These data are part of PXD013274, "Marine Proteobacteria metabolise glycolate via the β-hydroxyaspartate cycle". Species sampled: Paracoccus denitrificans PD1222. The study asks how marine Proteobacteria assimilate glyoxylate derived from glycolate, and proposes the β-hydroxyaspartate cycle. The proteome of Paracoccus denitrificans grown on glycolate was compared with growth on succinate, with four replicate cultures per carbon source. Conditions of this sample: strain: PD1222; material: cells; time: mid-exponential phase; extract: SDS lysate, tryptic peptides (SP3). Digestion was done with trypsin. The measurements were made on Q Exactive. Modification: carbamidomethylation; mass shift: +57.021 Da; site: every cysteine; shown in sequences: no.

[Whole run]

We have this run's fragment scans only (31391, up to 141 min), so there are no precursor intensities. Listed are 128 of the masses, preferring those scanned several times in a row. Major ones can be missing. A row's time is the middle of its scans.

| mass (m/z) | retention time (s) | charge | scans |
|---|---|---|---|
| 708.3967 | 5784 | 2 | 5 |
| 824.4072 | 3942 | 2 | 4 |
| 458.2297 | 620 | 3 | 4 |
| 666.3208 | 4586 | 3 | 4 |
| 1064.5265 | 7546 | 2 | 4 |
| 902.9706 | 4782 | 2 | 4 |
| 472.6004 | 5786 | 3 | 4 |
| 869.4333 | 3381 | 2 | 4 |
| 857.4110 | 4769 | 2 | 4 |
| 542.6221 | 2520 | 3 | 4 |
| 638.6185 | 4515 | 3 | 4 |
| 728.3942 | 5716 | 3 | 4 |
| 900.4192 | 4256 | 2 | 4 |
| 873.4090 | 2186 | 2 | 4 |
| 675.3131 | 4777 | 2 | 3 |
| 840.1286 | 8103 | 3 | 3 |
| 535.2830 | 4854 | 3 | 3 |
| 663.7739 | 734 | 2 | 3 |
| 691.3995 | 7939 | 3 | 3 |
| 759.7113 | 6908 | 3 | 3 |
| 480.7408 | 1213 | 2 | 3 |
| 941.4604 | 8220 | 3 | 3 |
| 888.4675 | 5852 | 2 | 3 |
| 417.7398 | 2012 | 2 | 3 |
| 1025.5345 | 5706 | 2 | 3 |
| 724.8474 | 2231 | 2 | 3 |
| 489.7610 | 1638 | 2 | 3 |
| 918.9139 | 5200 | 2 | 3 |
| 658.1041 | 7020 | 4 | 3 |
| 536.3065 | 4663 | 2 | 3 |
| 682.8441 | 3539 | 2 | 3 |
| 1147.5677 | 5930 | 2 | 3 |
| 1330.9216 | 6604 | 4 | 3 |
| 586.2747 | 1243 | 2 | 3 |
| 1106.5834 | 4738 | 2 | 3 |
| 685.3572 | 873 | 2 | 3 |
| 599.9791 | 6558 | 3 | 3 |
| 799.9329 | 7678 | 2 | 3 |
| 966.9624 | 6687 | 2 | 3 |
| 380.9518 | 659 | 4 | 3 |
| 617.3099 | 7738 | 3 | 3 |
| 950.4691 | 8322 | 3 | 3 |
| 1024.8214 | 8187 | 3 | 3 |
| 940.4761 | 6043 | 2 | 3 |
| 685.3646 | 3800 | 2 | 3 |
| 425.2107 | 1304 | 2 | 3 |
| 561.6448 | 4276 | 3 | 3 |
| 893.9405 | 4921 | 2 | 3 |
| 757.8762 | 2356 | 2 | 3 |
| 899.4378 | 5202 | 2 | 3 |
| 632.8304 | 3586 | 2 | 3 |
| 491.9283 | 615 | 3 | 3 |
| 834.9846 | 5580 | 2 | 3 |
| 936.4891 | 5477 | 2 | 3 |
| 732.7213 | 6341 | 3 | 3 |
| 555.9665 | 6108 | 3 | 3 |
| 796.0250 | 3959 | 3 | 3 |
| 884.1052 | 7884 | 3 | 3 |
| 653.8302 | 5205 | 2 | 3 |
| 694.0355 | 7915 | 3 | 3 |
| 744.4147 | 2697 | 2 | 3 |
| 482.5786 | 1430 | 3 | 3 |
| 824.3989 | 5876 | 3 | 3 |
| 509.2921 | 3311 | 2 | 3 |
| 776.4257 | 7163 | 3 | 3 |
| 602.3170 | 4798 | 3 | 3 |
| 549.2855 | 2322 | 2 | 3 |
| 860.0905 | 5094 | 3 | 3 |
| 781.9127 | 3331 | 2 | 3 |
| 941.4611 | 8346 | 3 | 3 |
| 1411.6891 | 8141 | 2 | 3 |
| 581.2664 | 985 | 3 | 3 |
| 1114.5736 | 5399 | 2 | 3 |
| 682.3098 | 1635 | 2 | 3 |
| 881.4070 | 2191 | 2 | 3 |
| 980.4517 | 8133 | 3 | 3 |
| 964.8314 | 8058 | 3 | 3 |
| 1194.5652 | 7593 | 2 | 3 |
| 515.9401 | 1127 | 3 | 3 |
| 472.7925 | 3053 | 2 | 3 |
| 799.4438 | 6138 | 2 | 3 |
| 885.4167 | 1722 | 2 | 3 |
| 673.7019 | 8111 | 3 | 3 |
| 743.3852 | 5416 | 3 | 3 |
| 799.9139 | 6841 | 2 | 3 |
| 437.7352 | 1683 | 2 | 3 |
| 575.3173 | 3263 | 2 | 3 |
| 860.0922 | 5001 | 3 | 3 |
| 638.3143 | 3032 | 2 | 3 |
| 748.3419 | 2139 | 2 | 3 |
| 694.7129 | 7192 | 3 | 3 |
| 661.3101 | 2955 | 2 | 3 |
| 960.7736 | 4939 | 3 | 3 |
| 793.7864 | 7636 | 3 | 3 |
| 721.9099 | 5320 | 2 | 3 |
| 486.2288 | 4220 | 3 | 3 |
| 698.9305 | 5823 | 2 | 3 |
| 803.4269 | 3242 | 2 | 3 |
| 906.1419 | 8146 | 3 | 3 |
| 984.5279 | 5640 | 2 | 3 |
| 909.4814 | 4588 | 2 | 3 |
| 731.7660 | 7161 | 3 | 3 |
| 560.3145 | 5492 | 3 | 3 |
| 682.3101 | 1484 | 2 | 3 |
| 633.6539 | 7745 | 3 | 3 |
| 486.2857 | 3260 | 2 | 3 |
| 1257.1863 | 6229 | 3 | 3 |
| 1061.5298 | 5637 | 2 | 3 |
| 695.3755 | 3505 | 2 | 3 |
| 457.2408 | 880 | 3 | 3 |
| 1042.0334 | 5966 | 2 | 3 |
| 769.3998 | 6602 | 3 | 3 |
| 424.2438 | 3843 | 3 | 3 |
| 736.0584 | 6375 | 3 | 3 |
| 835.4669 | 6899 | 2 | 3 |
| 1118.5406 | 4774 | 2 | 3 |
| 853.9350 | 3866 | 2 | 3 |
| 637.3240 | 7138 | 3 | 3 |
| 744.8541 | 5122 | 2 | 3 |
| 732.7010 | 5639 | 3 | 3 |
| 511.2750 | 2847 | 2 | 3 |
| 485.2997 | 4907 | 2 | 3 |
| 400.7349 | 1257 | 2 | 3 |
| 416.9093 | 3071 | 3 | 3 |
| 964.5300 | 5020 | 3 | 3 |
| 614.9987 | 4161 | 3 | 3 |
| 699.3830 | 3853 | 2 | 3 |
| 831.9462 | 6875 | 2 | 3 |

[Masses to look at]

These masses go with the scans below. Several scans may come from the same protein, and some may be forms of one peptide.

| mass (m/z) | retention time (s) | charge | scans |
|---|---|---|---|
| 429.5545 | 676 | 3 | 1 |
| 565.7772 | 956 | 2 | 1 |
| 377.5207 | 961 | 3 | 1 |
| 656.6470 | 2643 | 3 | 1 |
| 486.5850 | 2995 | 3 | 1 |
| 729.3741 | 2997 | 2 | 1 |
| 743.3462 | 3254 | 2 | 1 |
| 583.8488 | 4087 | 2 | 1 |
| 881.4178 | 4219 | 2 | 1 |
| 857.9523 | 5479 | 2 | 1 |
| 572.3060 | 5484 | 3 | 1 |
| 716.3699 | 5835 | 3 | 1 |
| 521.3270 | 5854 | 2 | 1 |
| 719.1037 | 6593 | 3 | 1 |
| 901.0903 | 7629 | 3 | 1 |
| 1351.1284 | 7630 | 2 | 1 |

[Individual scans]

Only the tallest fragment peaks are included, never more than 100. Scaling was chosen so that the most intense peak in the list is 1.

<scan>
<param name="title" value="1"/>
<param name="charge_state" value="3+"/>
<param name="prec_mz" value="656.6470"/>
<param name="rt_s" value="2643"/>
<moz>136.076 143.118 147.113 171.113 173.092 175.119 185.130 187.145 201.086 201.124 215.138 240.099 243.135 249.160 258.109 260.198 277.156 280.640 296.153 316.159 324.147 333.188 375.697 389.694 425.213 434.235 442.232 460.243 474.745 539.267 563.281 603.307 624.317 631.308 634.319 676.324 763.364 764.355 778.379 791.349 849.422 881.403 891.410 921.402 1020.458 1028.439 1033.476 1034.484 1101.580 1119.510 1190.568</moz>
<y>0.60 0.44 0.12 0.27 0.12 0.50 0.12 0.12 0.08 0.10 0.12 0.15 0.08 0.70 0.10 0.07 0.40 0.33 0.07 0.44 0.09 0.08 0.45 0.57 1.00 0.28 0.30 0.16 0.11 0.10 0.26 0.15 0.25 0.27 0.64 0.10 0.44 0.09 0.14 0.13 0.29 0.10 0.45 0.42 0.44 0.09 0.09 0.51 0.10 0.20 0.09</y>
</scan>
Candidates, best first: {"HWVHAFAVEQEAETGTR": "fairly confident"}
Protein: Hemin-degrading family protein (Pden_4202, A1B9S2)
Peak annotations:
425.213 b7++
634.319 y6+
389.694 b6++
175.119 y1+
891.410 y8+
143.118 int. AV-CO
1020.458 y9+
763.364 y7+
316.159 b5++
280.640 b4++
849.422 b7+
434.235 y4+
631.308 b5+
171.113 int. AV
563.281 y5+
1119.510 y10+
603.307 b10++
240.099 int. EQ-H2O
778.379 b6+
173.092 int. EA-CO
474.745 b8++
258.109 int. EQ
539.267 b9++
324.147 b2+
1190.568 y11+
764.355 y14-H2O++
333.188 y3+
201.086 int. EA
296.153 a2+

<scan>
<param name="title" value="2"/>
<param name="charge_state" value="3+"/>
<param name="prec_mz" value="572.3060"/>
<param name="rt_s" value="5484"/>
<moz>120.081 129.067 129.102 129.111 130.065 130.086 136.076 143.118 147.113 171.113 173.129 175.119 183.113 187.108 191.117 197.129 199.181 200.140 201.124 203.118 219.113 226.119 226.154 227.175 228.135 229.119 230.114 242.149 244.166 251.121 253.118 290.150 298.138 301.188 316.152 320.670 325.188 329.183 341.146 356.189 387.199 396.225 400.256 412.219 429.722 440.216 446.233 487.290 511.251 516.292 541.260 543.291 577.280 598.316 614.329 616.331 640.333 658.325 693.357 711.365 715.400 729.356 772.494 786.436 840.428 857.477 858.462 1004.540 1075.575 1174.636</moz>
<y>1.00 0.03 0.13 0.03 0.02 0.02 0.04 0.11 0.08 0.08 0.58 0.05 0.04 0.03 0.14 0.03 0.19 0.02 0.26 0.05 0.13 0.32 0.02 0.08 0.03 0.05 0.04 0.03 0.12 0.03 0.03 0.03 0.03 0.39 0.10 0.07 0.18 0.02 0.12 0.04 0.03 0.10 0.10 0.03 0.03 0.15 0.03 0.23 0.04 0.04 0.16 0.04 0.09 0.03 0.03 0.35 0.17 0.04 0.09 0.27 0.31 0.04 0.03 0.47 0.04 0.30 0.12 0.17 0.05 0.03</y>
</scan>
Candidates, best first: {"TVDPQVAFAAVESVGPK": "confident"}
Protein: Protein-export membrane protein SecF (secF, A1B1X2)
Peak annotations:
120.081 immonium F
173.129 a2+
786.436 y8+
301.188 y3+
616.331 y6+
226.119 int. PQ
715.400 y7+
857.477 y9+
711.365 b7+
201.124 b2+
487.290 y5+
325.188 int. PQV
640.333 b6+
1004.540 y10+
541.260 b5+
440.216 int. VDPQ
191.117 int. AF-CO
219.113 int. AF
129.102 y1-H2O+
244.166 y2+
341.146 int. DPQ
143.118 int. VA-CO
396.225 int. PQVA
400.256 y4+
316.152 b3+
693.357 b7-H2O+
147.113 y1+
171.113 int. VA
229.119 int. VE
1075.575 y11+
183.113 b2-H2O+
543.291 int. PQVAF
840.428 b8-H2O+
290.150 int. AFA
614.329 int. PQVAFA
228.135 int. QV
187.108 int. SV
598.316 y6-H2O+
298.138 b3-H2O+
1174.636 y12+
242.149 int. AAV
226.154 y2-H2O+
200.140 int. QV-CO
130.086 y1-NH3+

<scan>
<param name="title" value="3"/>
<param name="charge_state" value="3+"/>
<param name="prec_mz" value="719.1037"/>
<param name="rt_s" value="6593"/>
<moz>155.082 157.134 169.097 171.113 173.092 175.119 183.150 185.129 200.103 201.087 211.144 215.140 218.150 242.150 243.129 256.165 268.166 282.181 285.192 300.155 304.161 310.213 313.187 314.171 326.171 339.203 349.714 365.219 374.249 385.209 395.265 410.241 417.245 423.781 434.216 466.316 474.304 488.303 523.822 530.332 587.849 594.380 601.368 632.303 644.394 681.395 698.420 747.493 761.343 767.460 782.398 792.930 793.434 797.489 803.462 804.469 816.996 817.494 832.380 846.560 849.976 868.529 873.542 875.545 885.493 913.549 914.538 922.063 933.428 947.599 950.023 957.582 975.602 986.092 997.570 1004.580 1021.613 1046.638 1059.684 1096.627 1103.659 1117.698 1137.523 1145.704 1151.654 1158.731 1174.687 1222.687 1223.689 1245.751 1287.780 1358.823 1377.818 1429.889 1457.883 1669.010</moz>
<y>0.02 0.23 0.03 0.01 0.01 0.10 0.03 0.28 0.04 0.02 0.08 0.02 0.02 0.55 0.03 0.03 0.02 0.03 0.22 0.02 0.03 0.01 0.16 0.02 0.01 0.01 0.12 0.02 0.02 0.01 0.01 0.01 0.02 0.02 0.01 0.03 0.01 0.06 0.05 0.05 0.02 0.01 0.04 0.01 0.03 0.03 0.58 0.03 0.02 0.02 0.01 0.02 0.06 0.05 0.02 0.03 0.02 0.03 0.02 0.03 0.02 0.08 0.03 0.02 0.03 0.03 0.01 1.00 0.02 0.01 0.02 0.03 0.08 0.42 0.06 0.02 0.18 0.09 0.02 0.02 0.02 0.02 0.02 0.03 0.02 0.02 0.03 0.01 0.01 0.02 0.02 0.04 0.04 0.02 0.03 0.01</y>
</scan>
Candidates, best first: {"IAGAPLVRPLAVEAVPALLER": "confident"}
Protein: Hemin-degrading family protein (Pden_4202, A1B9S2)
Peak annotations:
922.063 y17++
698.420 y6+
242.150 b3+
986.092 y19++
185.129 b2+
157.134 a2+
285.192 a4+
1021.613 y20++
313.187 b4+
349.714 y6++
175.119 y1+
211.144 int. PL
868.529 y8+
997.570 y9+
530.332 y4+
797.489 y7+
200.103 int. AGA
601.368 y5+
1377.818 y13+
1358.823 b14+
282.181 int. APL
169.097 int. AP
957.582 y18++
183.150 int. PL-CO
817.494 y15++ 13C
1457.883 b15+
644.394 b13++
466.316 int. PLVR
873.542 y16++
681.395 y6-NH3+
913.549 y17-NH3++
304.161 y2+
201.087 int. EA
816.996 y15++
300.155 int. AVE
767.460 y14++
1429.889 a15+
417.245 y3+
875.545 b9+
1287.780 b13+
268.166 int. AVP
1158.731 b12+
171.113 int. AV
410.241 b5+
310.213 int. PLV
173.092 int. EA-CO
395.265 int. PALL
339.203 int. GAPL
Likely also present: AALEALPAGHAFTVPEVLFAK/3 at m/z 718.07, with y2+ 218.150, b3+ 256.165, y3+ 365.219, b4+ 385.209, y7+ 803.462

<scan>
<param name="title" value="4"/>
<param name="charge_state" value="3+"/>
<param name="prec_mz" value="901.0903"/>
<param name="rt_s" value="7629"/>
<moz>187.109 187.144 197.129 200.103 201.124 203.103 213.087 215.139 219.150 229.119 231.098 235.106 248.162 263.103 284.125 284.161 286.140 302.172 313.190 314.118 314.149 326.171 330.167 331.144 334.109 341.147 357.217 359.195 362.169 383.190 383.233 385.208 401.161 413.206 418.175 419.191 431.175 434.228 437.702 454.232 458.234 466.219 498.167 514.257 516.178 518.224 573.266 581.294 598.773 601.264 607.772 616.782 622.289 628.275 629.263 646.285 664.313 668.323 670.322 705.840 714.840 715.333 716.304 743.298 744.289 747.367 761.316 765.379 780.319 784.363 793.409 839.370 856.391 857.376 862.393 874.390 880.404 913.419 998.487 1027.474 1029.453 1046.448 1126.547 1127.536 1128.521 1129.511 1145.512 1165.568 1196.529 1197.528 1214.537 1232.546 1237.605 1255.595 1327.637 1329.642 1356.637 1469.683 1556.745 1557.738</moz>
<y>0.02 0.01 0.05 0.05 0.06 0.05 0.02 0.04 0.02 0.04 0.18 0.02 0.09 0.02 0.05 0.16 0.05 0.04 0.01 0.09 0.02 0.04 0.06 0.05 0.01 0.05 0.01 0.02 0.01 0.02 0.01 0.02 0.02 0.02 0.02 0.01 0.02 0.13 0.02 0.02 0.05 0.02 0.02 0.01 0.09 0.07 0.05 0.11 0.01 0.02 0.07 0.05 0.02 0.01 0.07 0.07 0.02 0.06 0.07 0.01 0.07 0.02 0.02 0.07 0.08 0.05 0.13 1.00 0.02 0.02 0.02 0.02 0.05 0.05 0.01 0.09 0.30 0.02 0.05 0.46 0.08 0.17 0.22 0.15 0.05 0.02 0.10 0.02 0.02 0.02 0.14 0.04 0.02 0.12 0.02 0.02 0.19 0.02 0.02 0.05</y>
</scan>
Candidates, best first: {"QAMSDLDLGDVSITEVFDPSFGETK": "confident"}
Protein: Protein-export membrane protein SecF (secF, A1B1X2)
Peak annotations:
765.379 y7+
1027.474 y9+
880.404 y8+
1126.547 y10+
1356.637 y12+
231.098 int. TE
1046.448 b10+
284.161 int. SIT-H2O
1214.537 b12-H2O+
761.316 b7+
434.228 y4+
1255.595 y11+
581.294 y5+
1145.512 b11+
874.390 b8+
314.118 b3-NH3+
516.178 b5-NH3+
248.162 y2+
744.289 b7-NH3+
743.298 b7-H2O+
518.224 int. PSFGE
629.263 b6-NH3+
646.285 b6+
201.124 int. SI
330.167 int. TEV
668.323 y6+
856.391 b8-H2O+
203.103 int. TE-CO
331.144 b3+
200.103 b2+
857.376 b8-NH3+
1557.738 b15-H2O+
747.367 y7-H2O+
197.129 int. IT-H2O
286.140 int. DLG
215.139 int. IT
1232.546 b12+
229.119 int. DL
302.172 int. SIT
1556.745 y14+
213.087 int. DP
1327.637 b13-H2O+
385.208 int. LGDV
383.190 y7++
913.419 b9-H2O+
418.175 b4+
359.195 y3-H2O+
187.109 int. VS
431.175 int. SDLD
263.103 int. FD
235.106 int. SF
862.393 y8-H2O+
187.144 int. IT-CO
362.169 int. VFD
628.275 b6-H2O+
334.109 int. MSD

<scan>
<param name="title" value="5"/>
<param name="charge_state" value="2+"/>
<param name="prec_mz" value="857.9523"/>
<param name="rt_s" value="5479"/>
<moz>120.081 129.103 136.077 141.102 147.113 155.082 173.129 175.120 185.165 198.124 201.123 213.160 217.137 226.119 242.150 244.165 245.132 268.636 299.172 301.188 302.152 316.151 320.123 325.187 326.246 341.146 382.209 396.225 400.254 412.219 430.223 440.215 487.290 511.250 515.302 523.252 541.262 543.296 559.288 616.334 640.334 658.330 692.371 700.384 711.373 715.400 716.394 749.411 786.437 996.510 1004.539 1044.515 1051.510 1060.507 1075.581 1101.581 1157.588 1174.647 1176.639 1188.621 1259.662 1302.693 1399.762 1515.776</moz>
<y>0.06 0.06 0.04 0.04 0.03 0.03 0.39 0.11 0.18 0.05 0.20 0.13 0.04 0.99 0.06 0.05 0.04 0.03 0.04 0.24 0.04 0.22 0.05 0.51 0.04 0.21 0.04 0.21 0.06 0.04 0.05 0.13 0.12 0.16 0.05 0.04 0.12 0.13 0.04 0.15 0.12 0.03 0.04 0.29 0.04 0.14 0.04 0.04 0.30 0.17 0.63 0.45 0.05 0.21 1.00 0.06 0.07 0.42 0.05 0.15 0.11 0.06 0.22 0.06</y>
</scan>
The same neutral mass as scan 2, in a different charge state and at about the same time. The peaks in common include scan 2's y4+, y5+, y6+, y7+, y8+, y10+, y11+ and y12+.
Candidates, best first: {"TVDPQVAFAAVESVGPK": "confident"}
Protein: Protein-export membrane protein SecF (secF, A1B1X2)
Peak annotations:
1075.581 y11+
226.119 int. PQ
1004.539 y10+
325.187 int. PQV
1174.647 y12+
173.129 a2+
786.437 y8+
700.384 y14++
301.188 y3+
1399.762 y14+
316.151 b3+
396.225 int. PQVA
341.146 int. DPQ
201.123 b2+
616.334 y6+
715.400 y7+
440.215 int. VDPQ
543.296 int. PQVAF
541.262 b5+
487.290 y5+
640.334 b6+
120.081 immonium F
242.150 int. AAV
1302.693 y13+
129.103 y1-H2O+
400.254 y4+
198.124 int. PQ-CO
244.165 y2+
523.252 b5-H2O+
711.373 b7+
299.172 int. QVA
147.113 y1+
155.082 int. GP

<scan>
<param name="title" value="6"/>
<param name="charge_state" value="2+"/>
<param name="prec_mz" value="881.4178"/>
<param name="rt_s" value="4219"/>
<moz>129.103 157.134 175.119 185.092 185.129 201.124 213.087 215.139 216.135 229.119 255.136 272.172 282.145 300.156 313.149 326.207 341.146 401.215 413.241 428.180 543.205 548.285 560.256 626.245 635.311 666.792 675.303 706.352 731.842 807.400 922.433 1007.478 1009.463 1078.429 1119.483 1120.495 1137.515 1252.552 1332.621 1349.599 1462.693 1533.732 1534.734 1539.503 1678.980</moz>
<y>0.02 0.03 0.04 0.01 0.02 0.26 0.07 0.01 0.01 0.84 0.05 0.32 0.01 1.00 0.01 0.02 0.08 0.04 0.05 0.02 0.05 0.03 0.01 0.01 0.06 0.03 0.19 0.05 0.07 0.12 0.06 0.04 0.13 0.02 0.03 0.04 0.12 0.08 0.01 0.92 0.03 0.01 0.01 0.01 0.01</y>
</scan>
Candidates, best first: {"DLALPDQSDTASFEPR": "confident"}
Protein: Hemin-degrading family protein (Pden_4202, A1B9S2)
Peak annotations:
300.156 b3+
1349.599 y12+
229.119 b2+
272.172 y2+
201.124 a2+
675.303 y12++
1009.463 y9+
807.400 y7+
1137.515 y10+
1252.552 y11+
341.146 int. PDQ
213.087 int. PD
731.842 y13++
922.433 y8+
635.311 y5+
413.241 b4+
706.352 y6+
543.205 int. PDQSD
175.119 y1+
1120.495 y10-NH3+
401.215 y3+
548.285 y4+
157.134 int. LA-CO
666.792 y12-NH3++
1462.693 y13+
428.180 int. PDQS
185.129 int. LA
1534.734 y14+ 13C
1533.732 y14+
560.256 y10-H2O++
282.145 b3-H2O+
185.092 int. PD-CO

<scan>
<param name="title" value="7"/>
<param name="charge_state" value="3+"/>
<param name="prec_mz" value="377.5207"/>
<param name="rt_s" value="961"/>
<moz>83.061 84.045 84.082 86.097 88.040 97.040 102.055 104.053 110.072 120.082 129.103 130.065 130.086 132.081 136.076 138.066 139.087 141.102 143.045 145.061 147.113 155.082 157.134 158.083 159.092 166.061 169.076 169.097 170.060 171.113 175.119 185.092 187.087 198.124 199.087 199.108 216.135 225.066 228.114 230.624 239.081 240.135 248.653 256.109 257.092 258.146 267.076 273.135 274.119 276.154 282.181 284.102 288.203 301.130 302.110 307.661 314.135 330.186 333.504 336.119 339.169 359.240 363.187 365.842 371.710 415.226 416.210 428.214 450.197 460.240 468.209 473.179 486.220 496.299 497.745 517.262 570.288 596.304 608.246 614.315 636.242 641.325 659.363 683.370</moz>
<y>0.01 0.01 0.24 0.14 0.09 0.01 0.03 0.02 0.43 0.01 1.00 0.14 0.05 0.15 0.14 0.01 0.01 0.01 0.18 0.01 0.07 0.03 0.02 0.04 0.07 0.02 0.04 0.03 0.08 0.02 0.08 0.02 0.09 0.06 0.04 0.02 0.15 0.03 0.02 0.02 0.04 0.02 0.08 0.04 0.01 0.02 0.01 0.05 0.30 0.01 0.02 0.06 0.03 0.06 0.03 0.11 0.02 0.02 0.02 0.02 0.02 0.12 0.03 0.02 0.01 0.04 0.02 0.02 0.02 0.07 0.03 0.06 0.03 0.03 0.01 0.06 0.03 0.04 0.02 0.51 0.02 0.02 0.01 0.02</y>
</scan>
Candidates, best first: {"DWSKPGPSEK": "confident"}
Protein: Protein-export membrane protein SecF (secF, A1B1X2)
Peak annotations:
129.103 y1-H2O+
614.315 y6+
274.119 a2+
84.082 immonium K-NH3
307.661 y6++
88.040 a1+
159.092 immonium W
147.113 y1+
460.240 y4+
517.262 y5+
284.102 b2-H2O+
130.086 y1-NH3+
596.304 y6-H2O+
415.226 y8++
468.209 int. PGPSE
363.187 y3+
302.110 b2+
102.055 immonium E
230.624 y4++
339.169 int. PGPS
258.146 y2-H2O+
314.135 int. PSE
276.154 y2+
84.045 immonium E-H2O
371.710 y7++

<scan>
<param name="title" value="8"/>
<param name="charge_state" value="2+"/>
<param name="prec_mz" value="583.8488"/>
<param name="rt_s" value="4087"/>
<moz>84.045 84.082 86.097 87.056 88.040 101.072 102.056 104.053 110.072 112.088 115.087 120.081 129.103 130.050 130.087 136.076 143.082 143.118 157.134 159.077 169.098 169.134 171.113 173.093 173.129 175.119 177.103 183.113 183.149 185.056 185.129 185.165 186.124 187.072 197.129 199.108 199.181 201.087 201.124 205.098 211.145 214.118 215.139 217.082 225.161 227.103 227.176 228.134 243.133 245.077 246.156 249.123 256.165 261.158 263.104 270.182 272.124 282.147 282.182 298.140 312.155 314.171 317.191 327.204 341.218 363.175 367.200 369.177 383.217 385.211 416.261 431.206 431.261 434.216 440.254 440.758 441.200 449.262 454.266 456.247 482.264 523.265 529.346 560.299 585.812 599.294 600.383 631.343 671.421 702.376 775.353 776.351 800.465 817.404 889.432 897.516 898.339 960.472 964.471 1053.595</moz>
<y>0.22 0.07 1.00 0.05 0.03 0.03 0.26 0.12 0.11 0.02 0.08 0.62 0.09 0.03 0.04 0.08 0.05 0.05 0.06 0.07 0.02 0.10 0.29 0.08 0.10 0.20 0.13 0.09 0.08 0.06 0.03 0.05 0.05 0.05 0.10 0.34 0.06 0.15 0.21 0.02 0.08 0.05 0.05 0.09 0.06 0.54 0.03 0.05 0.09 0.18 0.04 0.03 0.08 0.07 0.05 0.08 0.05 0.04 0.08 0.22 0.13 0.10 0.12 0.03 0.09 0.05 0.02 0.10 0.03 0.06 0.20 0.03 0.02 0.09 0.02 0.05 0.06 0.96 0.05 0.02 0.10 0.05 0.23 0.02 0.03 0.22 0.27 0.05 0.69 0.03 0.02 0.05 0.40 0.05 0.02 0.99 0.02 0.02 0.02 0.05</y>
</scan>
Candidates, best first: {"LGVPEAALVAAR": "confident"}
Protein: Hemin-degrading family protein (Pden_4202, A1B9S2)
Peak annotations:
86.097 immonium L/I
897.516 y9+
449.262 y9++
671.421 y7+
227.103 int. PE
800.465 y8+
199.108 int. PE-CO
171.113 b2+
600.383 y6+
102.056 immonium E
529.346 y5+
298.140 int. PEA
84.045 immonium E-H2O
416.261 y4+
175.119 y1+
201.087 int. EA
317.191 y3+
482.264 int. PEAAL
197.129 int. VP
369.177 int. PEAA
169.134 int. VP-CO
256.165 int. AAL
115.087 int. AA-CO
173.093 int. EA-CO
270.182 b3+
385.211 int. EAAL
157.134 int. AL-CO
143.082 int. AA
272.124 int. EAA
143.118 a2+
246.156 y2+
185.129 int. AL
112.088 immonium R-NH3
440.254 y9-H2O++

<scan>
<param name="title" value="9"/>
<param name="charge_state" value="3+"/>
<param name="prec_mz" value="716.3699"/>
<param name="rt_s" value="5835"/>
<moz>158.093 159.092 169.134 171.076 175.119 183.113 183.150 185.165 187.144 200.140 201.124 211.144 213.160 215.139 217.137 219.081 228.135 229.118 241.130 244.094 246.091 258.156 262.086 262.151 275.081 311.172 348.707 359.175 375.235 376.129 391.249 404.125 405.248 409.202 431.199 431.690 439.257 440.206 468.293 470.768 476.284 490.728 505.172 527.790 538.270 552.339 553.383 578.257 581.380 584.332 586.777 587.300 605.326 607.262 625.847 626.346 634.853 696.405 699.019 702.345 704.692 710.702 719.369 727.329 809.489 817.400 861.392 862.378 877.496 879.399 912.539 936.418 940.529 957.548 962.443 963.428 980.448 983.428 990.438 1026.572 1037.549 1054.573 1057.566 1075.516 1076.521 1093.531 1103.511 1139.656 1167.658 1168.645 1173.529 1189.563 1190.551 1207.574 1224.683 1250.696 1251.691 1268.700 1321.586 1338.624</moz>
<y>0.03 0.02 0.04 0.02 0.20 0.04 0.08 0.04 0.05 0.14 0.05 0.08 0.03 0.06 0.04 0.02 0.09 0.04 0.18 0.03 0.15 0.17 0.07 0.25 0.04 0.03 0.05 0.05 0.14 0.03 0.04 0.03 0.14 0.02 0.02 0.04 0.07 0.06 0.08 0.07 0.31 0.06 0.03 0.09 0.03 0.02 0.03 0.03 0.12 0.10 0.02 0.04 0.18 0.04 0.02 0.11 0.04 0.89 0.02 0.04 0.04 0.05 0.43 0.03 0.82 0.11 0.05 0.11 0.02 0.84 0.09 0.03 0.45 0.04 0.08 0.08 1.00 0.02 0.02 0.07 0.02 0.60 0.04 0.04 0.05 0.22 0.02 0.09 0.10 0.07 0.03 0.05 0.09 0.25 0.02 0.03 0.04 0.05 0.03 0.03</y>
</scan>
Candidates, best first: {"TRPLLDLMNLTCNETLSR": "confident"}
Protein: Protein-export membrane protein SecF (secF, A1B1X2)
Peak annotations:
980.448 y8+
696.405 b6+
879.399 y7+
809.489 b7+
1054.573 b9+
940.529 b8+
719.369 y6+
476.284 y4+
1207.574 y10+
262.151 y2+
1093.531 y9+
175.119 y1+
605.326 y5+
241.130 b2-NH3+
258.156 b2+
246.091 int. MN
405.248 b7++
375.235 y3+
200.140 int. NL-CO
581.380 b5+
862.378 y7-NH3+
626.346 b11-NH3++
584.332 b10++
1167.658 b10+
527.790 b9++
228.135 int. NL
1190.551 y10-NH3+
912.539 a8+
1139.656 a10+
183.150 int. PL-CO
211.144 int. PL
468.293 b4+
963.428 y8-NH3+
962.443 y8-H2O+
470.768 b8++
262.086 int. TC
1026.572 a9+
439.257 int. PLLD
215.139 int. LT
440.206 y7++
490.728 y8++
861.392 y7-H2O+
348.707 b6++
710.702 parent-NH3+++
1189.563 y10-H2O+
1076.521 y9-H2O+ 13C
359.175 int. LMN
187.144 int. LT-CO
201.124 int. LS
1268.700 b11+
634.853 b11++
1075.516 y9-H2O+
229.118 int. LD
1251.691 b11-H2O+ 13C
702.345 y6-NH3+
431.690 y7-NH3++
183.113 int. LS-H2O
275.081 int. CN
538.270 y9-H2O++
1250.696 b11-H2O+
505.172 int. TCNE
158.093 y1-NH3+
404.125 int. CNE
244.094 int. NE
376.129 int. TCN
1321.586 y11-NH3+
553.383 a5+
1338.624 y11+
552.339 int. PLLDL
625.847 b11-H2O++
431.199 y7-H2O++
1037.549 b9-NH3+

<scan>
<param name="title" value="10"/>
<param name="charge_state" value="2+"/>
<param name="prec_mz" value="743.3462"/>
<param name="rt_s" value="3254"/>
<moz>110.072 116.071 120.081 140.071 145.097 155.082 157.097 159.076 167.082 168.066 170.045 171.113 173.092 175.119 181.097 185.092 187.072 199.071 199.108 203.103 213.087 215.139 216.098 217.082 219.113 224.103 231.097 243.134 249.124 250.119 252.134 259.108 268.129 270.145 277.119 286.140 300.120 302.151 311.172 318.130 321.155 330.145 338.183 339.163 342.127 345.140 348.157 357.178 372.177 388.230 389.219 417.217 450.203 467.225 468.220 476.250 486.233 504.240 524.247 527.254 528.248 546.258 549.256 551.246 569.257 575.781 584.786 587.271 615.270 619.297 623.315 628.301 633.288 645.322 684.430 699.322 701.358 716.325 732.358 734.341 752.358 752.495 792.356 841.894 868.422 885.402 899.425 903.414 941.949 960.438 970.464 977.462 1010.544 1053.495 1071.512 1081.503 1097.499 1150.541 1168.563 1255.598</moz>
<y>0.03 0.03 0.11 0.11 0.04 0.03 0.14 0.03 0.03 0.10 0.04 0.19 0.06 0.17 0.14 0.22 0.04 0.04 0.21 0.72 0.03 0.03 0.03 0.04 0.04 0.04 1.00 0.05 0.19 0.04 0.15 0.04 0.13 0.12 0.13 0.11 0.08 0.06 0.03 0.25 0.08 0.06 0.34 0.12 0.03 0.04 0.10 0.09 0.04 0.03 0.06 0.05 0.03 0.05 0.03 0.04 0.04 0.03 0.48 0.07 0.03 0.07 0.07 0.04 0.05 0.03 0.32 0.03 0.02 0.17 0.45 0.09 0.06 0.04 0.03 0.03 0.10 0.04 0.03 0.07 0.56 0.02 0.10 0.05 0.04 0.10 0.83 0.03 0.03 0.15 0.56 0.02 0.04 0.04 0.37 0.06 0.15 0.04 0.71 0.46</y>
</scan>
Candidates, best first: {"TESPTAFEVGEYR": "confident"}
Protein: Protein-export membrane protein SecF (secF, A1B1X2)
Peak annotations:
231.097 b2+
899.425 y7+
203.103 a2+
1168.563 y10+
752.358 y6+
970.464 y8+
524.247 y4+
1255.598 y11+
623.315 y5+
1071.512 y9+
338.183 y2+
584.786 y10++
318.130 b3+
185.092 int. SP
199.108 int. PT
249.124 int. FE-CO
171.113 int. PT-CO
619.297 y11-H2O++
175.119 y1+
252.134 int. PTA-H2O
181.097 int. PT-H2O
157.097 int. VG
268.129 int. SPT-H2O
277.119 int. FE
270.145 int. PTA
120.081 immonium F
286.140 int. SPT
348.157 int. AFE
628.301 y11++
357.178 int. SPTA
321.155 y2-NH3+
300.120 b3-H2O+
527.254 y9-H2O++
546.258 int. PTAFE
734.341 b7+
330.145 int. AFE-H2O
173.092 int. TA
467.225 y3+
569.257 b6-H2O+
417.217 int. PTAF
217.082 int. ES
645.322 int. PTAFEV
219.113 int. AF
145.097 int. TA-CO
199.071 int. ES-H2O
259.108 int. FE-H2O
1053.495 y9-H2O+
716.325 b7-H2O+
187.072 int. GE
213.087 b2-H2O+
155.082 int. TA-H2O
167.082 int. SP-H2O
450.203 y3-NH3+
587.271 b6+
575.781 y10-H2O++
159.076 int. GE-CO

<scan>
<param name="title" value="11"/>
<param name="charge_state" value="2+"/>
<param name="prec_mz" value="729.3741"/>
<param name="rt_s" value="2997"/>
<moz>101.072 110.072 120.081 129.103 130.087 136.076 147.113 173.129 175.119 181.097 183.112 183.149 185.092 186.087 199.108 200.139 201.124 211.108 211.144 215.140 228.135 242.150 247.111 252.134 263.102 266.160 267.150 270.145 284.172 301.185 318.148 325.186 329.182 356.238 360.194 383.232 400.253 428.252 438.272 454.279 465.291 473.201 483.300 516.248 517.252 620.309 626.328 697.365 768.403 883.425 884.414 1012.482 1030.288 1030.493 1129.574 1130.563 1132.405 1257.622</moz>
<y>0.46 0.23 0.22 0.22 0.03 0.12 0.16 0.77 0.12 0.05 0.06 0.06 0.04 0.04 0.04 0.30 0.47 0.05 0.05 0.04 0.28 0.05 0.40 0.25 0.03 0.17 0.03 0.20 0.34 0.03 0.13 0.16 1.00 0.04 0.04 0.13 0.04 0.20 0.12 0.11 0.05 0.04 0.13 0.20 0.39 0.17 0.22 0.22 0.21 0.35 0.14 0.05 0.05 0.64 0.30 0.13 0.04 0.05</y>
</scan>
Candidates, best first: {"SIQVFDAAGDAVHK": "confident"}
Protein: Hemin-degrading family protein (Pden_4202, A1B9S2)
Peak annotations:
329.182 b3+
173.129 a2+
1030.493 y10+
201.124 b2+
101.072 immonium Q
883.425 y9+
284.172 y2+
1129.574 y11+
200.139 int. QV-CO
228.135 int. QV
110.072 immonium H
120.081 immonium F
129.103 y1-H2O+
697.365 y7+
626.328 y6+
768.403 y8+
428.252 b4+
620.309 y12-H2O++
266.160 y2-H2O+
147.113 y1+
454.279 y4+
183.112 b2-H2O+
242.150 int. IQ
1012.482 y10-H2O+
1257.622 y12+
301.185 a3+
267.150 y2-NH3+
130.087 y1-NH3+
263.102 int. FD

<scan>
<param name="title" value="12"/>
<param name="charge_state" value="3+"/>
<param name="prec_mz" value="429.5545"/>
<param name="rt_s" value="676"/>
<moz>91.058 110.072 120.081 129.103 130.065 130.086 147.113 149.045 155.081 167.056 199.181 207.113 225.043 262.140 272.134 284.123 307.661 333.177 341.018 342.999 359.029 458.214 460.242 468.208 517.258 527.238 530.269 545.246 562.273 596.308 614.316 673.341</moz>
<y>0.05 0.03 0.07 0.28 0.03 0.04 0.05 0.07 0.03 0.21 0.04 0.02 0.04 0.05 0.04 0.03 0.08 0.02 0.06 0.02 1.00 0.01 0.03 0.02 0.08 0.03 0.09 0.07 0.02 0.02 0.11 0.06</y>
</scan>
Compared with scan 7, this peptide measures about 156.10 Da heavier. Shared peaks include that scan's y1+, y4+, y5+, y6+ and y6++. Moved by the same mass: scan 7's b2+ to 458.214 (b3+ here).
Candidates, best first: {"RDWSKPGPSEK": "confident"}
Protein: Protein-export membrane protein SecF (secF, A1B1X2)
Peak annotations:
129.103 y1-H2O+
614.316 y6+
307.661 y6++
517.258 y5+
545.246 b4+
673.341 b5+
147.113 y1+
130.086 y1-NH3+
272.134 b2+
460.242 y4+
527.238 b4-H2O+
468.208 int. PGPSE
596.308 y6-H2O+
458.214 b3+

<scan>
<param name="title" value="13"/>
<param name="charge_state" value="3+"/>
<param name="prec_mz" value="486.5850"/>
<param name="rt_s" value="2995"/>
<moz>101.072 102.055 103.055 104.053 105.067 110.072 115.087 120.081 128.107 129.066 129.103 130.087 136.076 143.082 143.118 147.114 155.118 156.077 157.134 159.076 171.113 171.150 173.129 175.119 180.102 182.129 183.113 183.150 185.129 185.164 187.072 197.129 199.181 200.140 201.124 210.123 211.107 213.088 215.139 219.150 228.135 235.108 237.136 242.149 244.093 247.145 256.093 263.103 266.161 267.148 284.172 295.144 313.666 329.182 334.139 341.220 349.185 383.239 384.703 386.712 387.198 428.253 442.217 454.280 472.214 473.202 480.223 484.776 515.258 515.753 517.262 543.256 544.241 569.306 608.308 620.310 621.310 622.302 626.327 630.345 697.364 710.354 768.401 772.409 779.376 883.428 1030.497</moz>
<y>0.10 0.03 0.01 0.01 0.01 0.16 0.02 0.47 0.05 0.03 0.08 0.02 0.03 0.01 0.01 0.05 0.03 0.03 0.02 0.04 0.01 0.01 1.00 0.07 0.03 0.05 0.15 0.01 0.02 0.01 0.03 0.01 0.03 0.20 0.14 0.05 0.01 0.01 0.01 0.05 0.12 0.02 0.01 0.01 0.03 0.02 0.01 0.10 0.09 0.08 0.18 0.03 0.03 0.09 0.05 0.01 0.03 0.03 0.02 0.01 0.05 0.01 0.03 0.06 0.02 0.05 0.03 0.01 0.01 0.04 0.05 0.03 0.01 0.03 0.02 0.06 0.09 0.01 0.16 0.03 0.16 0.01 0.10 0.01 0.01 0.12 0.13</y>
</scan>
The same neutral mass as scan 11, at another charge and at about the same time. Shared peaks include scan 11's y1+, y2+, y4+, y6+, y7+, y8+, y9+ and y10+.
Candidates, best first: {"SIQVFDAAGDAVHK": "confident"}
Protein: Hemin-degrading family protein (Pden_4202, A1B9S2)
Peak annotations:
173.129 a2+
120.081 immonium F
200.140 int. QV-CO
284.172 y2+
626.327 y6+
110.072 immonium H
697.364 y7+
183.113 b2-H2O+
201.124 b2+
1030.497 y10+
883.428 y9+
228.135 int. QV
101.072 immonium Q
263.103 int. FD
768.401 y8+
329.182 b3+
266.161 y2-H2O+
267.148 y2-NH3+
129.103 y1-H2O+
620.310 y12-H2O++
454.280 y4+
334.139 int. FDA
219.150 int. VF-CO
147.114 y1+
159.076 int. DA-CO
515.753 y10++
129.066 int. AG
313.666 y6++
569.306 y5+
349.185 y7++
442.217 y9++
244.093 int. AGD
187.072 int. DA
383.239 y3+
115.087 int. AA-CO
235.108 int. FD-CO
130.087 y1-NH3+
384.703 y8++
247.145 int. VF
171.113 int. AV
143.118 int. AV-CO
143.082 int. AA
237.136 int. VH
242.149 int. IQ
428.253 b4+
341.220 int. IQV

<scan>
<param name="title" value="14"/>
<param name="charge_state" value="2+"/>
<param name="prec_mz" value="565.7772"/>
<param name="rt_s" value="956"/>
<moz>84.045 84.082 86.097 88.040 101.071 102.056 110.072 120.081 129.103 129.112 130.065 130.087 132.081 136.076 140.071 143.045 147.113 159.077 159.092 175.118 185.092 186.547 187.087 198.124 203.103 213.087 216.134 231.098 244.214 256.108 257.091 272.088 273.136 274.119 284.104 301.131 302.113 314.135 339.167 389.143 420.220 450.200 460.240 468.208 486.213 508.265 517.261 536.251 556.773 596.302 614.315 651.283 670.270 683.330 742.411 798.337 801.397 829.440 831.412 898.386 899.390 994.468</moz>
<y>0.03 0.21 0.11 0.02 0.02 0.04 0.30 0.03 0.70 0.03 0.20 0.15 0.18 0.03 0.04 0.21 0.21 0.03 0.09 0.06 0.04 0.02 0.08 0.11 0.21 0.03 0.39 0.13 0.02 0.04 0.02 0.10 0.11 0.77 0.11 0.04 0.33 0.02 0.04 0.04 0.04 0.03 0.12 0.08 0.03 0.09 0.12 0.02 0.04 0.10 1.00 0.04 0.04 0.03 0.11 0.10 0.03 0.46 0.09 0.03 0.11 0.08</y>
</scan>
Same neutral mass as scan 7, in a different charge state and at about the same time. The peaks in common include that scan's b2+, y1+, y4+, y5+ and y6+.
Candidates, best first: {"DWSKPGPSEK": "confident"}
Protein: Protein-export membrane protein SecF (secF, A1B1X2)
Peak annotations:
614.315 y6+
274.119 a2+
129.103 y1-H2O+
829.440 y8+
216.134 int. SK
302.113 b2+
84.082 immonium K-NH3
147.113 y1+
130.087 y1-NH3+
460.240 y4+
517.261 y5+
742.411 y7+
284.104 b2-H2O+
198.124 int. SK-H2O
596.302 y6-H2O+
159.092 immonium W
508.265 y9++
468.208 int. PGPSE
102.056 immonium E
339.167 int. PGPS
389.143 b3+
185.092 int. PS
556.773 parent-H2O++
84.045 immonium E-H2O
314.135 int. PSE
88.040 a1+

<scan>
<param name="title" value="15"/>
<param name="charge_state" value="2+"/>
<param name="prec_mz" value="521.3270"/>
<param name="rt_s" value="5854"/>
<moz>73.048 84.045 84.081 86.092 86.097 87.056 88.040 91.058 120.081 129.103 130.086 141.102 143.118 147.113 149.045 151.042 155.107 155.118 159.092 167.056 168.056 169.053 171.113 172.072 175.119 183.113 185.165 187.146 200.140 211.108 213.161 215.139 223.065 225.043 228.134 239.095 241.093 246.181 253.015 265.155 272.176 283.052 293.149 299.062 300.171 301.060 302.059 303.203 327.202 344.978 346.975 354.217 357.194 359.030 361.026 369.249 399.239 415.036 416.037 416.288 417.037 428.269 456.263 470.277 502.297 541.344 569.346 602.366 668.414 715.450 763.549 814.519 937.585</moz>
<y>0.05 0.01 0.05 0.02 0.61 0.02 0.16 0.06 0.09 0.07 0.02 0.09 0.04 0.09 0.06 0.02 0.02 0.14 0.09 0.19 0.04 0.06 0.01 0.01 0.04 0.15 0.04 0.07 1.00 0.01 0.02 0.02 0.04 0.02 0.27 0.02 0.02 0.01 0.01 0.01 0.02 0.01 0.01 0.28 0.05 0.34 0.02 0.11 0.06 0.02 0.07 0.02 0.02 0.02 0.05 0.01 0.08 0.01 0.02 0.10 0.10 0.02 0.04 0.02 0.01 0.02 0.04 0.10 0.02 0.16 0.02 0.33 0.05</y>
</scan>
Candidates, best first: {"NIVLWLGVK": "confident"}
Protein: Protein-export membrane protein SecF (secF, A1B1X2)
Peak annotations:
200.140 a2+
86.097 immonium L/I
814.519 y7+
228.134 b2+
715.450 y6+
303.203 y3+
416.288 y4+
602.366 y5+
159.092 immonium W
147.113 y1+
399.239 int. VLW
129.103 y1-H2O+
327.202 b3+
300.171 int. LW
84.081 immonium K-NH3
143.118 int. LG-CO
185.165 int. IV-CO
456.263 int. WLGV
87.056 a1+
213.161 int. IV
357.194 int. WLG
470.277 int. LWLG
272.176 int. LW-CO
130.086 y1-NH3+
171.113 int. LG
211.108 b2-NH3+
246.181 y2+

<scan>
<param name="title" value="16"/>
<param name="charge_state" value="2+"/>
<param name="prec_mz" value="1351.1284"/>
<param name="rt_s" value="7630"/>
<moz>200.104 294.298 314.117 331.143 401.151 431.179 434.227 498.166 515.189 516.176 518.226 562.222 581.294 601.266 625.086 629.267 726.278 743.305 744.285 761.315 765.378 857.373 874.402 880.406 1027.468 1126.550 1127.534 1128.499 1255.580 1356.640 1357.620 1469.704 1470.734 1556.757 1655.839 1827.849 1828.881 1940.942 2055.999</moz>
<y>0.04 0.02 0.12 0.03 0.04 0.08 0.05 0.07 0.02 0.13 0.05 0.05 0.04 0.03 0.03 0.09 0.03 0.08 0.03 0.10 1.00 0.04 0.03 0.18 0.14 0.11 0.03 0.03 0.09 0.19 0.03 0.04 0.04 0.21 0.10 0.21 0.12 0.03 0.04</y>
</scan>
The same neutral mass as scan 4, at another charge and at about the same time. Recurring here: scan 4's y5+, y7+, y8+, y9+, y10+, y11+, y12+ and y14+.
Candidates, best first: {"QAMSDLDLGDVSITEVFDPSFGETK": "confident"}
Protein: Protein-export membrane protein SecF (secF, A1B1X2)
Peak annotations:
765.378 y7+
1556.757 y14+
1827.849 y17+
1356.640 y12+
880.406 y8+
1027.468 y9+
516.176 b5-NH3+
314.117 b3-NH3+
1126.550 y10+
761.315 b7+
1655.839 y15+
1255.580 y11+
629.267 b6-NH3+
431.179 int. SDLD
743.305 b7-H2O+
434.227 y4+
518.226 int. PSFGE
857.373 b8-NH3+
1469.704 y13+
200.104 b2+
581.294 y5+
2055.999 y19+
401.151 b4-NH3+
1940.942 y18+
874.402 b8+
331.143 b3+
1128.499 b11-NH3+
744.285 b7-NH3+
515.189 b5-H2O+

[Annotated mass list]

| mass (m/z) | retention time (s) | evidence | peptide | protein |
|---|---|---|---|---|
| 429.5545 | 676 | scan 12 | RDWSKPGPSEK | secF |
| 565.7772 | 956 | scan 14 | DWSKPGPSEK | secF |
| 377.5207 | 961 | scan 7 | DWSKPGPSEK | secF |
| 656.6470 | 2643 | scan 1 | HWVHAFAVEQEAETGTR | Hemin-degrading family protein (A1B9S2) |
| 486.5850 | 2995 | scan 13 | SIQVFDAAGDAVHK | Hemin-degrading family protein (A1B9S2) |
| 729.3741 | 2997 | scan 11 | SIQVFDAAGDAVHK | Hemin-degrading family protein (A1B9S2) |
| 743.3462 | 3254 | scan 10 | TESPTAFEVGEYR | secF |
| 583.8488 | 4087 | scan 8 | LGVPEAALVAAR | Hemin-degrading family protein (A1B9S2) |
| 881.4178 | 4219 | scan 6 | DLALPDQSDTASFEPR | Hemin-degrading family protein (A1B9S2) |
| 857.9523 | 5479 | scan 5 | TVDPQVAFAAVESVGPK | secF |
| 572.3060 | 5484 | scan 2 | TVDPQVAFAAVESVGPK | secF |
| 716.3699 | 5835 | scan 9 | TRPLLDLMNLTCNETLSR | secF |
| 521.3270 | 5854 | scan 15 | NIVLWLGVK | secF |
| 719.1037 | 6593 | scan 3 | IAGAPLVRPLAVEAVPALLER | Hemin-degrading family protein (A1B9S2) |
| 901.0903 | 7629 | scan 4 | QAMSDLDLGDVSITEVFDPSFGETK | secF |
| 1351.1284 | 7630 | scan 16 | QAMSDLDLGDVSITEVFDPSFGETK | secF |

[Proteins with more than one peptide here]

- Scans 1, 3, 6, 8, 11 and 13: 5 peptides of Hemin-degrading family protein (Pden_4202, A1B9S2). These scans cover residues 27-38, 105-121, 123-136, 154-169 and 215-235 of its 346 residues.
- Scans 2, 4, 5, 7, 9, 10, 12, 14, 15 and 16: 7 peptides of Protein-export membrane protein SecF (secF, A1B1X2). These scans cover residues 57-94, 124-140, 233-250 and 297-316 of its 330 residues.